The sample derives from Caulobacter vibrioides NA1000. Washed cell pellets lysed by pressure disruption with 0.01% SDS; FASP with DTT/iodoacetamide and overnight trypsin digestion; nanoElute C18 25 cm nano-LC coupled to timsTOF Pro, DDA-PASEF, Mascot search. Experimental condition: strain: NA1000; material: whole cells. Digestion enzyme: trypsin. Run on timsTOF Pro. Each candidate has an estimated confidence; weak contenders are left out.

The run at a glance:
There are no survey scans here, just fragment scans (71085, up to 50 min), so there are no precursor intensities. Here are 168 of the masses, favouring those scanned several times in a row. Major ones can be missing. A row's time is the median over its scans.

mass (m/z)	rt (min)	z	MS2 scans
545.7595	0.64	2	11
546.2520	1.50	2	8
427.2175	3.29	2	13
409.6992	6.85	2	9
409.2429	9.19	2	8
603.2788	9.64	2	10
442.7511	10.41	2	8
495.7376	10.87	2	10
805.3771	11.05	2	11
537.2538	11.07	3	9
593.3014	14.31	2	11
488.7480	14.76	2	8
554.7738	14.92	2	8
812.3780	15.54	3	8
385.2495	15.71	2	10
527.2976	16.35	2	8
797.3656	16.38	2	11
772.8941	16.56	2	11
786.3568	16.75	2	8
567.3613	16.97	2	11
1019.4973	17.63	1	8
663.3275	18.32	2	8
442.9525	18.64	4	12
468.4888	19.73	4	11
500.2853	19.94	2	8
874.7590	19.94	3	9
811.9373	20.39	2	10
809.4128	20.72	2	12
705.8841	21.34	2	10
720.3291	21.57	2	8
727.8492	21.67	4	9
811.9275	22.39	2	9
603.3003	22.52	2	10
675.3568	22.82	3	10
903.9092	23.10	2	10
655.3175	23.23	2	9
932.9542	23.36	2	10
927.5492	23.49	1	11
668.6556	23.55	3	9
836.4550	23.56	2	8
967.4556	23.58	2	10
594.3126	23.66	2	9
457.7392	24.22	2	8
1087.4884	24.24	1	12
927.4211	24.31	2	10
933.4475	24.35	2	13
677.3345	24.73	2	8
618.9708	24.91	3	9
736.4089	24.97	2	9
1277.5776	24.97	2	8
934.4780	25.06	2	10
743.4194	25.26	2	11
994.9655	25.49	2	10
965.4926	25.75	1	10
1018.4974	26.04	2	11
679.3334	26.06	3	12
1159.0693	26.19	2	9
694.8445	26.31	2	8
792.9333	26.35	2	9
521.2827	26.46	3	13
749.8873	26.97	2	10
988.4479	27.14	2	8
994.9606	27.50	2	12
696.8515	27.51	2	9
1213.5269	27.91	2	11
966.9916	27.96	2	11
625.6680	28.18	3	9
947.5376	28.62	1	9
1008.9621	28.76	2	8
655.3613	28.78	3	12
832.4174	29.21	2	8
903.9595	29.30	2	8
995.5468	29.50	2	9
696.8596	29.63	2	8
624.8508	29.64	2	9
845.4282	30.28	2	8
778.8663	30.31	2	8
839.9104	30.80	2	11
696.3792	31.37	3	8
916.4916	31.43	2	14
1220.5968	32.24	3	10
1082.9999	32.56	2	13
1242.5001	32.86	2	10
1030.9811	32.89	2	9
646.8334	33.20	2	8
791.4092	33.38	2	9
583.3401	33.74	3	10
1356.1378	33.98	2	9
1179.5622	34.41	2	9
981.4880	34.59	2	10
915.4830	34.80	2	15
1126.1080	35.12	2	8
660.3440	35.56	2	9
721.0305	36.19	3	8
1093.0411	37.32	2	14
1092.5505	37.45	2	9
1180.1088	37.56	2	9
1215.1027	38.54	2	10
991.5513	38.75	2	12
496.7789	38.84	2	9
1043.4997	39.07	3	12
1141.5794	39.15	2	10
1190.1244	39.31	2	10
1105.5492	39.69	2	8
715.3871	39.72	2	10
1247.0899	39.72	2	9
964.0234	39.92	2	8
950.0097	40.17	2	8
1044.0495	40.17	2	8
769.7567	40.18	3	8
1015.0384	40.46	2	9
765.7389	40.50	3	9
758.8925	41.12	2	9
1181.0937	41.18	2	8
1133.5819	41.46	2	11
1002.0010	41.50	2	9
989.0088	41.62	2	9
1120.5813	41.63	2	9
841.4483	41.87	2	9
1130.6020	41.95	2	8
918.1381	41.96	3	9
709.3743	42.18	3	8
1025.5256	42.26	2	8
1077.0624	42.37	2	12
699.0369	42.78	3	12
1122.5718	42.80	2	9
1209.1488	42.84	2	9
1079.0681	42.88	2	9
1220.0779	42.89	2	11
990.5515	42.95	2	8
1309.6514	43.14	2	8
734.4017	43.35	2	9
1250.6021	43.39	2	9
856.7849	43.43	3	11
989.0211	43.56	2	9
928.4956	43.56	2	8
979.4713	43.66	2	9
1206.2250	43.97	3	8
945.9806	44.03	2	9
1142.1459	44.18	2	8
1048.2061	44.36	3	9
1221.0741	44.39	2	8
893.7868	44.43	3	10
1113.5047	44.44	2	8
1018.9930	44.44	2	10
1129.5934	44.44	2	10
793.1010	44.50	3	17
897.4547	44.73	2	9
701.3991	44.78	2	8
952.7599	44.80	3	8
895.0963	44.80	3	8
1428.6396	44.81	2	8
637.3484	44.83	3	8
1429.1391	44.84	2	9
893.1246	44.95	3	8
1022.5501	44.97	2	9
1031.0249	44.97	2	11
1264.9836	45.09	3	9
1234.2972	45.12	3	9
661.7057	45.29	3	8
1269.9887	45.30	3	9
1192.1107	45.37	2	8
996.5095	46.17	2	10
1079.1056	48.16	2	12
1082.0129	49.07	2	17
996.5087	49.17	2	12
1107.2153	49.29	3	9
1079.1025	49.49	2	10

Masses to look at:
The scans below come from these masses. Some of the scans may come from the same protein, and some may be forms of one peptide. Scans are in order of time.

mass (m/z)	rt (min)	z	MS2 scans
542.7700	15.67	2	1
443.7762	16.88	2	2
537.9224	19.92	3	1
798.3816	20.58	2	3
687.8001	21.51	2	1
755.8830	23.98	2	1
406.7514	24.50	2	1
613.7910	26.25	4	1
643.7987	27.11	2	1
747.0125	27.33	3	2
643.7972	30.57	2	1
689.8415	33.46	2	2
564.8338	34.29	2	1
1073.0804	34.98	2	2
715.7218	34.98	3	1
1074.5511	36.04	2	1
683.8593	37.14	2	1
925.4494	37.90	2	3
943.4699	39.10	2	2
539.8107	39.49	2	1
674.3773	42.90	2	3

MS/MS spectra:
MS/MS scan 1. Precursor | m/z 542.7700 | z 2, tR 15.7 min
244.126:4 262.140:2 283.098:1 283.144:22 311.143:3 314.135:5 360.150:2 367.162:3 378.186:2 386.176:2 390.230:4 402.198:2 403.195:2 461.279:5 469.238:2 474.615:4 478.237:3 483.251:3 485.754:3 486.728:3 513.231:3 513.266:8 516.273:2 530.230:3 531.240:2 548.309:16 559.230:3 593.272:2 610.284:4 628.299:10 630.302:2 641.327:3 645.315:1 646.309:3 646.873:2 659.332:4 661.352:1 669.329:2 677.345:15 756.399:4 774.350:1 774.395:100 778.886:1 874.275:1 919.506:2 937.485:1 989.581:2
Sequence: FYPESAKDK
Confidence in the match: very strong
Annotated peaks:
244.13 y2-H2O
262.14 y2
283.14 a2
311.14 b2
314.14 int. PES
390.23 y3
402.20 int. SAKD
403.20 b7-H2O++
461.28 y4
469.24 y8++
513.27 int. PESAK
548.31 y5
628.30 int. PESAKD
659.33 y6-H2O
677.35 y6
756.40 y7-H2O
774.40 y7

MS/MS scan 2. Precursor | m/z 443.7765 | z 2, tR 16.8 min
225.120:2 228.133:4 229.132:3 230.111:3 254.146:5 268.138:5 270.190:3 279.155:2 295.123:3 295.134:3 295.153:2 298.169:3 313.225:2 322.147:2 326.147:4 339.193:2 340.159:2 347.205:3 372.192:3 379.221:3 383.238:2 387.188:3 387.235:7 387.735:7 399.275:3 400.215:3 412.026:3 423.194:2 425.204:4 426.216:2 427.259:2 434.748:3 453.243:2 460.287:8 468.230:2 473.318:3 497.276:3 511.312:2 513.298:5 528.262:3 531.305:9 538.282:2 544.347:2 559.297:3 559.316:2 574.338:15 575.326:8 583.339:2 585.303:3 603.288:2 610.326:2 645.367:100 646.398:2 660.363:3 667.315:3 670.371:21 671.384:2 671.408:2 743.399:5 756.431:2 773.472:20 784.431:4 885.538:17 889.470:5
Sequence: LKANLTAR
Confidence in the match: very strong
Annotated peaks:
228.13 int. NL
229.13 y2-NH3
279.16 y5-NH3++
313.23 b3
347.21 y3
387.24 y7++
399.28 a4
427.26 b4
460.29 y4
574.34 y5
645.37 y6
756.43 y7-NH3
773.47 y7

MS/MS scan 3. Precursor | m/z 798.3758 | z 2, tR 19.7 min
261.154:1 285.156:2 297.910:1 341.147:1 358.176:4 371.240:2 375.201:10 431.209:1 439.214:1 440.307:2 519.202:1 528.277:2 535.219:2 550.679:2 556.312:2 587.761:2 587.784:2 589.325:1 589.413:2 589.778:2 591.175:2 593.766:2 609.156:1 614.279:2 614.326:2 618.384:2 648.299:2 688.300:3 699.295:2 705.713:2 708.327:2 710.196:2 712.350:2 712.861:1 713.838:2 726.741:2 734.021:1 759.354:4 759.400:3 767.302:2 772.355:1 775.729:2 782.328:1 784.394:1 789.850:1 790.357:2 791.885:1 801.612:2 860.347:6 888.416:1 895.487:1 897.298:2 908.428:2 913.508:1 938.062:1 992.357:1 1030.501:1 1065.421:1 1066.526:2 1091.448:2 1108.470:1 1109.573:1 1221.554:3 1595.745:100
Sequence: GDSNRTNDFTINNK
Confidence in the match: strong
Annotated peaks:
261.15 y2
358.18 y3-NH3
375.20 y3
589.33 y5
712.35 y12++
789.85 prec-NH3++
790.36 prec-NH3++ M+1
860.35 b8
1066.53 y9
1091.45 b10-NH3
1108.47 b10
1221.55 b11
1595.75 prec

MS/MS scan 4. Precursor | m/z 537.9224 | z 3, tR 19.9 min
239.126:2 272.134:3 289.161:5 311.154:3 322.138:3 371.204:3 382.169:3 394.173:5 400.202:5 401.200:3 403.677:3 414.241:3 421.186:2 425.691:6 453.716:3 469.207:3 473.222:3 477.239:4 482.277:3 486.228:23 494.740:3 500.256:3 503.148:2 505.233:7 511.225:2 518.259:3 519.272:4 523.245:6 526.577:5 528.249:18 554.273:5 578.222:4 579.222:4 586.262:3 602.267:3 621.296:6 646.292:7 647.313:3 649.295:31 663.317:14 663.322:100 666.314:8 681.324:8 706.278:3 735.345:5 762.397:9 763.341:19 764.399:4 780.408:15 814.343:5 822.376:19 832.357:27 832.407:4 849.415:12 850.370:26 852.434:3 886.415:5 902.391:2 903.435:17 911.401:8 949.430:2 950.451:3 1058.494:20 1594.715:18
Sequence: VRDDYNSVYT[-18.0106]QGGR
Confidence in the match: strong
Annotated peaks:
272.13 y3-NH3
289.16 y3
371.20 b3
382.17 b6++
400.20 y4-NH3
425.69 b7++
469.21 b4-NH3
473.22 y9-H2O++
486.23 b4
500.26 y5
621.30 a5
646.29 y6-NH3
649.30 b5
663.32 y6
735.35 a6
762.40 y7
763.34 b6
822.38 a7
832.36 b7-H2O
832.41 y8-NH3
849.42 y8
850.37 b7
949.43 b8

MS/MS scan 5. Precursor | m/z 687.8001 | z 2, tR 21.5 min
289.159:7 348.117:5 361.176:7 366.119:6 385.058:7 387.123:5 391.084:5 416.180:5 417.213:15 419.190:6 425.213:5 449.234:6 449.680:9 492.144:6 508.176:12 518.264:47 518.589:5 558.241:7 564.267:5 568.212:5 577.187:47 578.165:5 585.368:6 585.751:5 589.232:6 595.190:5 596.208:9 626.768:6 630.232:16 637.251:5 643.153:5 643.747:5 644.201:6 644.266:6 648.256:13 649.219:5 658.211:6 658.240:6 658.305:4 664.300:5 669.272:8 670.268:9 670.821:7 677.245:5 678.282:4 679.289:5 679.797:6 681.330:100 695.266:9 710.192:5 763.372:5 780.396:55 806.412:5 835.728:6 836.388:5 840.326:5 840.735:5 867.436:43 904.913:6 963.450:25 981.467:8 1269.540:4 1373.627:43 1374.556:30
Sequence: DDYNSVYTQGGR
Confidence in the match: very strong
Annotated peaks:
289.16 y3
417.21 y4
425.21 y8-H2O++
508.18 b4
518.26 y5
564.27 y10-NH3++
577.19 b5-H2O
578.17 b5-NH3
595.19 b5
664.30 y6-NH3
677.25 b6-NH3
679.29 prec-NH3++
679.80 prec-NH3++ M+1
681.33 y6
763.37 y7-NH3
780.40 y7
867.44 y8
963.45 y9-H2O
981.47 y9

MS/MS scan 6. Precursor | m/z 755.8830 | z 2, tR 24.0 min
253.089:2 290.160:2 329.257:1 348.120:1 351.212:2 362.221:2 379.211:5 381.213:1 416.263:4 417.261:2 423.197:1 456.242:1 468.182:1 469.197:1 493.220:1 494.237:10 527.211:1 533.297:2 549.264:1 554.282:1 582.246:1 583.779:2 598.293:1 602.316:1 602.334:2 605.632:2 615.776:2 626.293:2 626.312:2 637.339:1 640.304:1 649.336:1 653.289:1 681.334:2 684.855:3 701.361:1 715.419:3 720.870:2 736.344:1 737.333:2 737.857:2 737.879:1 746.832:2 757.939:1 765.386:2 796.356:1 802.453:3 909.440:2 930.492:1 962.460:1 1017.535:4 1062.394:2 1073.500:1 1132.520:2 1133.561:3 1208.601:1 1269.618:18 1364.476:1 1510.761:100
Sequence: AAVHDSQSLADAVAR
Confidence in the match: very strong
Annotated peaks:
379.21 b4
416.26 y4
423.20 int. AVHD
468.18 int. HDSQ
494.24 b5
583.78 b12++
602.33 y6
626.31 y12-H2O++
684.86 y13++
715.42 y7
796.36 b8
802.45 y8
909.44 b9
930.49 y9
962.46 b10-H2O
1017.54 y10
1269.62 y12
1510.76 prec

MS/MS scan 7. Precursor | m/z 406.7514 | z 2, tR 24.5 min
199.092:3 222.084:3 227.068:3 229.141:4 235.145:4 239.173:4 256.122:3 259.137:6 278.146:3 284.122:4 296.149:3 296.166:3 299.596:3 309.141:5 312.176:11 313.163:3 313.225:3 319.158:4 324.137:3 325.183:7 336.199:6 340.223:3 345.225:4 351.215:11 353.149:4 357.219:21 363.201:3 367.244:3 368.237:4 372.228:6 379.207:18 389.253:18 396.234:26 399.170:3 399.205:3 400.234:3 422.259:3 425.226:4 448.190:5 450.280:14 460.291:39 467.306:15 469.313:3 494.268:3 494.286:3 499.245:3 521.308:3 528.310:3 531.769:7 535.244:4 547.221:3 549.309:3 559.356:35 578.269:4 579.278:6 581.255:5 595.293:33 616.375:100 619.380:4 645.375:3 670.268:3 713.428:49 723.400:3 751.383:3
Sequence: VPGVAITR
Confidence in the match: very strong
Annotated peaks:
259.14 y2-NH3
357.22 y7++
372.23 y3-NH3
389.25 y3
460.29 y4
559.36 y5
616.38 y6
713.43 y7

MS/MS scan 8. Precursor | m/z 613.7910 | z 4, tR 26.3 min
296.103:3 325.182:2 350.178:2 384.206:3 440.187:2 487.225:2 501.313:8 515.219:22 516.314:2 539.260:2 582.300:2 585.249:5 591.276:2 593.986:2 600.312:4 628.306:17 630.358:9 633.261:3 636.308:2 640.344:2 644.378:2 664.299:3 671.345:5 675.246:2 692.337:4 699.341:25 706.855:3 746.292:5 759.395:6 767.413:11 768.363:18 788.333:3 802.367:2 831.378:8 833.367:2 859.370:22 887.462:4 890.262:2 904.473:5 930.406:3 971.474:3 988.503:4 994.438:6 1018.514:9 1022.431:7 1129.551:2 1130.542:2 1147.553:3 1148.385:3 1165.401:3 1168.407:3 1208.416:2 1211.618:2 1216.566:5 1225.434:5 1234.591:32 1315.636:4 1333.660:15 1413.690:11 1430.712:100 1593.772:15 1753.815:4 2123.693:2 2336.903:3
Sequence: GRDGEIAC[+57.0215]YPVSENHHEGGVLR
Confidence in the match: very strong
Annotated peaks:
350.18 b7++
384.21 y7++
487.23 a5
501.31 y5
515.22 b5
600.31 a6
628.31 b6
630.36 y6
664.30 int. PVSENH
671.35 a7
699.34 b7
706.86 y13-H2O++
767.41 y7
831.38 a8
859.37 b8
904.47 y8
994.44 a9
1018.51 y9
1022.43 b9
1129.55 y10-H2O
1130.54 y10-NH3
1147.55 y10
1234.59 y11
1315.64 y12-H2O
1333.66 y12
1413.69 y13-NH3
1430.71 y13
1593.77 y14
1753.82 y15

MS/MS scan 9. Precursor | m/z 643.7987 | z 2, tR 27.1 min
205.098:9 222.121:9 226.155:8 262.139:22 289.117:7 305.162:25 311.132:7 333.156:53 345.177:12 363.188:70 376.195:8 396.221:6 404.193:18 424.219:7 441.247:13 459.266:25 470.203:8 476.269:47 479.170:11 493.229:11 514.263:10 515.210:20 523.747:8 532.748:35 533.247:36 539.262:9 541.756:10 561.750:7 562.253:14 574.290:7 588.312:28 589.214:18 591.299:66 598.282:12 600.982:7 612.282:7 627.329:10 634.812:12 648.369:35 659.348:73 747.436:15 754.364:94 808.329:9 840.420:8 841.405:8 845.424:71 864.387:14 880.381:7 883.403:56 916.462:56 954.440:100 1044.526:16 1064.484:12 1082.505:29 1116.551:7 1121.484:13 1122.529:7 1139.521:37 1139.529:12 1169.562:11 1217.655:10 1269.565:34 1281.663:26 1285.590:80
Sequence: FGQAEYDITDK
Confidence in the match: very strong
Annotated peaks:
205.10 b2
262.14 y2
305.16 a3
333.16 b3
345.18 y3-H2O
363.19 y3
404.19 b4
476.27 y4
493.23 int. YDIT
532.75 y9-H2O++
533.25 y9-NH3++
541.76 y9++
561.75 y10-NH3++
591.30 y5
754.36 y6
883.40 y7
954.44 y8
1064.48 y9-H2O
1082.51 y9
1139.52 y10

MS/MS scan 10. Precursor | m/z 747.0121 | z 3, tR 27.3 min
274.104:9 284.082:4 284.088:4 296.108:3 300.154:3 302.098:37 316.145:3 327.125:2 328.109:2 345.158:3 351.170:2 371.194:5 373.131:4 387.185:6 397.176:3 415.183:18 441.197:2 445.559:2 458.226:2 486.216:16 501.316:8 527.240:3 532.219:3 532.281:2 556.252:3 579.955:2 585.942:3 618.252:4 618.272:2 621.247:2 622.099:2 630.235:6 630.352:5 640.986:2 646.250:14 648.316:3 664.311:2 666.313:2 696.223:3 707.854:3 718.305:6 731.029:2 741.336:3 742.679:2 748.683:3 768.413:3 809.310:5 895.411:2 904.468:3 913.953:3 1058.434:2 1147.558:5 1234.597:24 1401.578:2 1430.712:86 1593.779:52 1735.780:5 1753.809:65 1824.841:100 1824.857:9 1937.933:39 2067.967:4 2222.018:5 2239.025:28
Against scan 8, the neutral mass is about 213.12 Da lighter. Recurring here: scan 8's y5, y6, y8, y10, y11, y13, y14 and y15. Moved by the same mass: scan 8's b5 to 302.10 (b3 here), b6 to 415.18 (b4 here), b7 to 486.22 (b5 here), b8 to 646.25 (b6 here), b9 to 809.31 (b7 here).
Sequence: DGEIAC[+57.0215]YPVSENHHEGGVLR
Confidence in the match: very strong
Annotated peaks:
274.10 a3
284.09 b3-H2O
300.15 int. GEI
302.10 b3
345.16 int. IAC[+57.0215]
371.19 int. GEIA
387.19 a4
397.18 b4-H2O
415.18 b4
458.23 a5
486.22 b5
501.32 y5
618.25 a6
630.35 y6
646.25 b6
741.34 prec-NH3+++
809.31 b7
904.47 y8
1147.56 y10
1234.60 y11
1430.71 y13
1593.78 y14
1735.78 y15-H2O
1753.81 y15
1824.84 y16
1937.93 y17
2239.03 prec

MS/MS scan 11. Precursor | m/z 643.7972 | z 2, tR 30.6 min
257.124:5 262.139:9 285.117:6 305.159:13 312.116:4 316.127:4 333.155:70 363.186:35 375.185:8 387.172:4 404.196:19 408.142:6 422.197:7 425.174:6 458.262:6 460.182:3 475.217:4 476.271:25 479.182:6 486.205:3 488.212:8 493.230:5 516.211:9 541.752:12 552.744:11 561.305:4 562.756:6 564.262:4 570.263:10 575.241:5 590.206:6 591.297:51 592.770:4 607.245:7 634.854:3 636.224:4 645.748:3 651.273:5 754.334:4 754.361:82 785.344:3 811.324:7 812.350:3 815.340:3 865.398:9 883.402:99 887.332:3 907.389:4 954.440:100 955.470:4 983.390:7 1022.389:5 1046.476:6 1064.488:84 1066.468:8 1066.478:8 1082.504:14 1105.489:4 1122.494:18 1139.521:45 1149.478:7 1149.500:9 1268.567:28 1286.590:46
The same precursor as scan 9, but 3 min later. Shared peaks include scan 9's y4, y5, y6, y7, y8, y9, y9++ and y10.
Sequence: FGQAEYDITDK
Confidence in the match: very strong
Annotated peaks:
257.12 int. GQA
262.14 y2
305.16 a3
316.13 b3-NH3
333.16 b3
363.19 y3
404.20 b4
408.14 int. EYD
458.26 y4-H2O
476.27 y4
493.23 int. YDIT
516.21 b5-NH3
541.75 y9++
570.26 y10++
591.30 y5
754.36 y6
811.32 b7
865.40 y7-H2O
883.40 y7
907.39 b8-NH3
954.44 y8
1064.49 y9-H2O
1082.50 y9
1139.52 y10
1286.59 prec

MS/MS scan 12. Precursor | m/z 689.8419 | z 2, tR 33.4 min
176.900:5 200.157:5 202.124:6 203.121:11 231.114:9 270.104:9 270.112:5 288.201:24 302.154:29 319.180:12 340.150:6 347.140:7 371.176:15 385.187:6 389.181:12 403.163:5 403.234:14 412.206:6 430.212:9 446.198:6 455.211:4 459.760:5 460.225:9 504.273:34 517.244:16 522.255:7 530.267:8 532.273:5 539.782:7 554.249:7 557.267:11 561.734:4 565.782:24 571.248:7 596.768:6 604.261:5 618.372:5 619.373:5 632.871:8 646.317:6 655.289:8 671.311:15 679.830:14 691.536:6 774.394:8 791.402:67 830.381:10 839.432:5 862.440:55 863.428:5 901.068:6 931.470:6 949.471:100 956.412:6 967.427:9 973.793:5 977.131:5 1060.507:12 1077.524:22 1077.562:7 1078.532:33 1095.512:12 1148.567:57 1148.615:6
Sequence: MVAQSATWTDLR
Confidence in the match: very strong
Annotated peaks:
203.12 a2
231.11 b2
288.20 y2
302.15 b3
389.18 int. TWT
403.16 int. WTD
403.23 y3
412.21 b4-H2O
430.21 b4
504.27 y4
517.24 b5
530.27 y9-H2O++
565.78 y10-H2O++
571.25 b6-NH3
671.31 b7-H2O
774.39 y6-NH3
791.40 y6
862.44 y7
931.47 y8-H2O
949.47 y8
1060.51 y9-NH3
1077.52 y9
1148.57 y10

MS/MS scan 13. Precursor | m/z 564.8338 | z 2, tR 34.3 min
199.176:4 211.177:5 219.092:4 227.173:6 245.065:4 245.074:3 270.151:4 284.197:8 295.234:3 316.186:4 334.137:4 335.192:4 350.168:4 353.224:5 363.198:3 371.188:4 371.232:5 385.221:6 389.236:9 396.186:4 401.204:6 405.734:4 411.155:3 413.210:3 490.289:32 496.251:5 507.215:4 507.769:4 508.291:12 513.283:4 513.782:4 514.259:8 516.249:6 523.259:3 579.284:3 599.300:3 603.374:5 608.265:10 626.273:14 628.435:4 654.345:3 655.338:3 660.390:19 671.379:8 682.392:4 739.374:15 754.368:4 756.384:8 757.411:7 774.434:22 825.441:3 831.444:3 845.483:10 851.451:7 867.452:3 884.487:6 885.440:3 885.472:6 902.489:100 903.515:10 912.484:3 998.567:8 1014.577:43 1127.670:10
Sequence: ILGANGLTEIK
Confidence in the match: very strong
Annotated peaks:
227.17 b2
284.20 b3
371.23 y3-H2O
389.24 y3
401.20 int. GLTE
490.29 y4
508.29 y10++
603.37 y5
660.39 y6
757.41 y7-NH3
774.43 y7
845.48 y8
851.45 b9-H2O
884.49 y9-H2O
885.47 y9-NH3
902.49 y9
998.57 y10-NH3

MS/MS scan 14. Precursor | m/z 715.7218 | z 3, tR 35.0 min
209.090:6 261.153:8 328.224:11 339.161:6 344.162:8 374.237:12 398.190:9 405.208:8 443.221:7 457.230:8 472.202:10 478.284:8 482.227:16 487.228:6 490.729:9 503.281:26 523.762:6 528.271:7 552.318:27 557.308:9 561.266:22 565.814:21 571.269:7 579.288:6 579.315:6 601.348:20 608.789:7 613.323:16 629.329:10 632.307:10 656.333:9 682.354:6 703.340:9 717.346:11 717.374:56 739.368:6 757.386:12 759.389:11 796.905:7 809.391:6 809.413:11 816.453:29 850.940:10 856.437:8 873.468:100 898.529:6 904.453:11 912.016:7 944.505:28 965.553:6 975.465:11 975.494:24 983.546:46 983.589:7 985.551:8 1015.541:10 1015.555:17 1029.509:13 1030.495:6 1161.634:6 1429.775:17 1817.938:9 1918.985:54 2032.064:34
Sequence: IITNKPSTAGFAAGVDVELNK
Confidence in the match: very strong
Annotated peaks:
261.15 y2
328.22 b3
374.24 y3
457.23 int. DVEL
503.28 y4
557.31 b11-NH3++
561.27 int. PSTAGF
565.81 b11++
717.37 y6
816.45 y7
856.44 y8-NH3
873.47 y8
944.51 y9
965.55 b10-H2O
983.55 b10
1015.54 y10
1817.94 y18
1918.99 y19
2032.06 y20

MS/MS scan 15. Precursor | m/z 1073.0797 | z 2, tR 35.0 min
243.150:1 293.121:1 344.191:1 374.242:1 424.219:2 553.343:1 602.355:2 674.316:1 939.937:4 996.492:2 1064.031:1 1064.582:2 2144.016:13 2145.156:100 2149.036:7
Sequence: IITNKPSTAGFAAGVDVELNK
Confidence in the match: weak
Annotated peaks:
374.24 y3
553.34 b5-NH3
602.36 y5
1064.58 prec-NH3++
2145.16 prec

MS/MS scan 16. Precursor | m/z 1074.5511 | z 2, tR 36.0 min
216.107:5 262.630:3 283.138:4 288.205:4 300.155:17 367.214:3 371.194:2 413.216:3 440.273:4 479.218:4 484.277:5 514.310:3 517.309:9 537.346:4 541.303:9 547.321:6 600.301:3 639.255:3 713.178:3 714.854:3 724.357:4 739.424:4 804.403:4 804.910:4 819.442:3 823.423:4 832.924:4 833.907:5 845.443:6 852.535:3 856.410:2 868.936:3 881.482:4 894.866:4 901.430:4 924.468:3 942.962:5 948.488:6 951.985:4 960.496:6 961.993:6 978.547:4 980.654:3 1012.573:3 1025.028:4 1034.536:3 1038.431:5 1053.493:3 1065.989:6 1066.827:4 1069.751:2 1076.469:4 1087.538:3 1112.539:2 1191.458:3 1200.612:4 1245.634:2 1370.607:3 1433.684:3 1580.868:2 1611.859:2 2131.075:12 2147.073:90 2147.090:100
Sequence: VEALAGPQGTLYGASSQ[+0.9840]AGTLR
Confidence in the match: weak
Annotated peaks:
288.21 y2
300.16 b3
484.28 b5
517.31 y5
541.30 b6
804.40 y16++
804.91 y16++ M+1
823.42 b9
832.92 y17++
924.47 b10
948.49 y10
951.99 y20-NH3++
960.50 y20++
1025.03 y21++
1200.61 b12

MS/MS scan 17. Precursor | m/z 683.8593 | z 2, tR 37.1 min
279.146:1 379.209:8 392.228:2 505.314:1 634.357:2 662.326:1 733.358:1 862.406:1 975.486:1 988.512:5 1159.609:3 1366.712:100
Sequence: no peptide assigned

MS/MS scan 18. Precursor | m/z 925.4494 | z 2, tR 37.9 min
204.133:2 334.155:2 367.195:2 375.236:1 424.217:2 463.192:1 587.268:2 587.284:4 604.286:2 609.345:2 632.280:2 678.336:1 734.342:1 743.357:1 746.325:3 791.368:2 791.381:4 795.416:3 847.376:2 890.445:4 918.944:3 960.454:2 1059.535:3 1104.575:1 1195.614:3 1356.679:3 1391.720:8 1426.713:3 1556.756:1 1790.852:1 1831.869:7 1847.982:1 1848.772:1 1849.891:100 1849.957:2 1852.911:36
Sequence: FFEAHNTLVGFYGYGK
Confidence in the match: very strong
Annotated peaks:
204.13 y2
367.20 y3
424.22 y4
587.28 y5
604.29 a5
632.28 b5
678.34 y12++
734.34 y6
746.33 b6
791.37 y7
847.38 b7
890.45 y8
960.45 b8
1059.54 b9
1104.58 y10
1426.71 y13
1849.89 prec

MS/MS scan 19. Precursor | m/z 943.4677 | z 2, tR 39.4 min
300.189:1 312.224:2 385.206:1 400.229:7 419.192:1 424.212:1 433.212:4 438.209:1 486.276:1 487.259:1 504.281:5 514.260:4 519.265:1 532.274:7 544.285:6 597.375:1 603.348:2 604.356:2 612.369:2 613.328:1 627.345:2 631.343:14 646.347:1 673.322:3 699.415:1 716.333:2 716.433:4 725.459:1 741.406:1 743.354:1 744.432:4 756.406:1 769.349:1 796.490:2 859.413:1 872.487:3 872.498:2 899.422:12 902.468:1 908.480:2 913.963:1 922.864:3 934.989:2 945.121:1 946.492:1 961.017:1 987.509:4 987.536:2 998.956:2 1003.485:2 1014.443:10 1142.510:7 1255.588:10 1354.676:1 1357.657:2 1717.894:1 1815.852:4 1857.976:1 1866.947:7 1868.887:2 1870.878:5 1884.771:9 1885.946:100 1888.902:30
Sequence: LGFDVVIQDPEEGSPAGR
Confidence in the match: very strong
Annotated peaks:
400.23 y4
419.19 int. GFDV
433.21 b4
487.26 y5
504.28 a5
514.26 b5-H2O
532.27 b5
544.29 y6
603.35 a6
613.33 b6-H2O
631.34 b6
673.32 y7
716.43 a7
744.43 b7
872.49 b8
899.42 y9
987.51 b9
1014.44 y10
1142.51 y11
1255.59 y12
1354.68 y13

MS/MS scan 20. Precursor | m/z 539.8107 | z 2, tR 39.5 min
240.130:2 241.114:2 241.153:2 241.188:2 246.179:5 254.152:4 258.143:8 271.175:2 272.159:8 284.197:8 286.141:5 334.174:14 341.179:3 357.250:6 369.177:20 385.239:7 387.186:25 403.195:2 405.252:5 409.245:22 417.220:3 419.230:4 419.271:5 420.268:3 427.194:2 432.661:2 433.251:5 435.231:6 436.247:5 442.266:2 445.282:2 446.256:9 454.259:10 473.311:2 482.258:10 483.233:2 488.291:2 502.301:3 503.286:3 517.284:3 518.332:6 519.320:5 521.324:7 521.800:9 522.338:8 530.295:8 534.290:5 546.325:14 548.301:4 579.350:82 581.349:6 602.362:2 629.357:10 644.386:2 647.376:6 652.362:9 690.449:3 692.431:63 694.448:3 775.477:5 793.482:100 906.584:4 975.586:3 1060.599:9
Sequence: DGLTIGLYVK
Confidence in the match: very strong
Annotated peaks:
246.18 y2
254.15 int. GLT-H2O
258.14 a3
272.16 int. GLT
284.20 int. IGL
286.14 b3
334.17 int. GLY
369.18 b4-H2O
387.19 b4
409.25 y3
445.28 y8-NH3++
482.26 b5-H2O
522.34 y4
579.35 y5
652.36 b7-H2O
692.43 y6
775.48 y7-H2O
793.48 y7

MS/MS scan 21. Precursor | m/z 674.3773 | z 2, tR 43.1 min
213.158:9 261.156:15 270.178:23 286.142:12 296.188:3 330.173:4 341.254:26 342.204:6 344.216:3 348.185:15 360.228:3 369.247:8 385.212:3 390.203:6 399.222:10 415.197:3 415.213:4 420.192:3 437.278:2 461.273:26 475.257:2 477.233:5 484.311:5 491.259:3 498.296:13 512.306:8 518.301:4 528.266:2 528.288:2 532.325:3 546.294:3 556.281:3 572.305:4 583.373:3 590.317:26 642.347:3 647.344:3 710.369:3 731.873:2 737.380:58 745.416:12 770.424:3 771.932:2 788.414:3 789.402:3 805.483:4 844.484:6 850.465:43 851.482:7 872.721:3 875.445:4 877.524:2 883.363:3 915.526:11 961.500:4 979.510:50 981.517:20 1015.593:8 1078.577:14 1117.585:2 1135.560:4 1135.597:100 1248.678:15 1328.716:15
Sequence: VIGVELFELSGGK
Confidence in the match: very strong
Annotated peaks:
213.16 b2
261.16 y3
270.18 b3
330.17 y4-H2O
341.25 a4
342.20 int. VEL
348.19 y4
369.25 b4
390.20 int. ELF
399.22 int. IGVE
461.27 y5
477.23 int. FELS
498.30 b5
572.31 y6-H2O
590.32 y6
737.38 y7
850.47 y8
961.50 y9-H2O
979.51 y9
1078.58 y10
1117.59 y11-H2O
1135.60 y11
1248.68 y12

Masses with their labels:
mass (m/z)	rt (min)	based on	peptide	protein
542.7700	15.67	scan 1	FYPESAKDK	TonB-dependent receptor (A0A0H3CB54)
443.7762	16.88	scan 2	LKANLTAR	TonB-dependent receptor (A0A0H3CB54)
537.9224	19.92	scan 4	VRDDYNSVYT[-18.0106]QGGR	TonB-dependent receptor (A0A0H3CB54)
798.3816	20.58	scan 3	GDSNRTNDFTINNK	TonB-dependent receptor (A0A0H3CB54)
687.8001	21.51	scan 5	DDYNSVYTQGGR	TonB-dependent receptor (A0A0H3CB54)
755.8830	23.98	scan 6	AAVHDSQSLADAVAR	purK
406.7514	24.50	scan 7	VPGVAITR	TonB-dependent receptor (A0A0H3C7B9)
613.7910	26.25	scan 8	GRDGEIAC[+57.0215]YPVSENHHEGGVLR	purK
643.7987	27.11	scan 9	FGQAEYDITDK	TonB-dependent receptor (A0A0H3CB54)
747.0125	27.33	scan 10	DGEIAC[+57.0215]YPVSENHHEGGVLR	purK
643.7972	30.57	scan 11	FGQAEYDITDK	TonB-dependent receptor (A0A0H3CB54)
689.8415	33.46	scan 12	MVAQSATWTDLR	TonB-dependent receptor (A0A0H3CB54)
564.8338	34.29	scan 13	ILGANGLTEIK	TonB-dependent receptor (A0A0H3CB54)
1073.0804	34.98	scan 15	IITNKPSTAGFAAGVDVELNK (uncertain)	TonB-dependent receptor (A0A0H3CB54), if the peptide is right
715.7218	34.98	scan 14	IITNKPSTAGFAAGVDVELNK	TonB-dependent receptor (A0A0H3CB54)
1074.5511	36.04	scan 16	VEALAGPQGTLYGASSQ[+0.9840]AGTLR (uncertain)	TonB-dependent receptor (A0A0H3CB54), if the peptide is right
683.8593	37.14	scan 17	unknown	-
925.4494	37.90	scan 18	FFEAHNTLVGFYGYGK	TonB-dependent receptor (A0A0H3CB54)
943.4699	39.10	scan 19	LGFDVVIQDPEEGSPAGR	purK
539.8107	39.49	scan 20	DGLTIGLYVK	TonB-dependent receptor (A0A0H3CB54)
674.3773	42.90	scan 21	VIGVELFELSGGK	purK

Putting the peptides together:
- Scans 1, 2, 3, 4, 5, 9, 11, 12, 13, 14, 18 and 20: 11 peptides of TonB-dependent receptor (CCNA_03227, A0A0H3CB54). These scans cover residues 167-187, 236-249, 252-265, 307-315, 454-464, 473-488, 598-608, 686-693, 709-720 and 745-754 of its 796 residues. Scans 15 and 16 may belong here too.
- Scans 6, 8, 10, 19 and 21: 5 peptides of N5-carboxyaminoimidazole ribonucleotide synthase (purK, A0A0H3CBG8). These scans cover residues 31-48, 127-141, 200-221 and 253-265 of its 361 residues.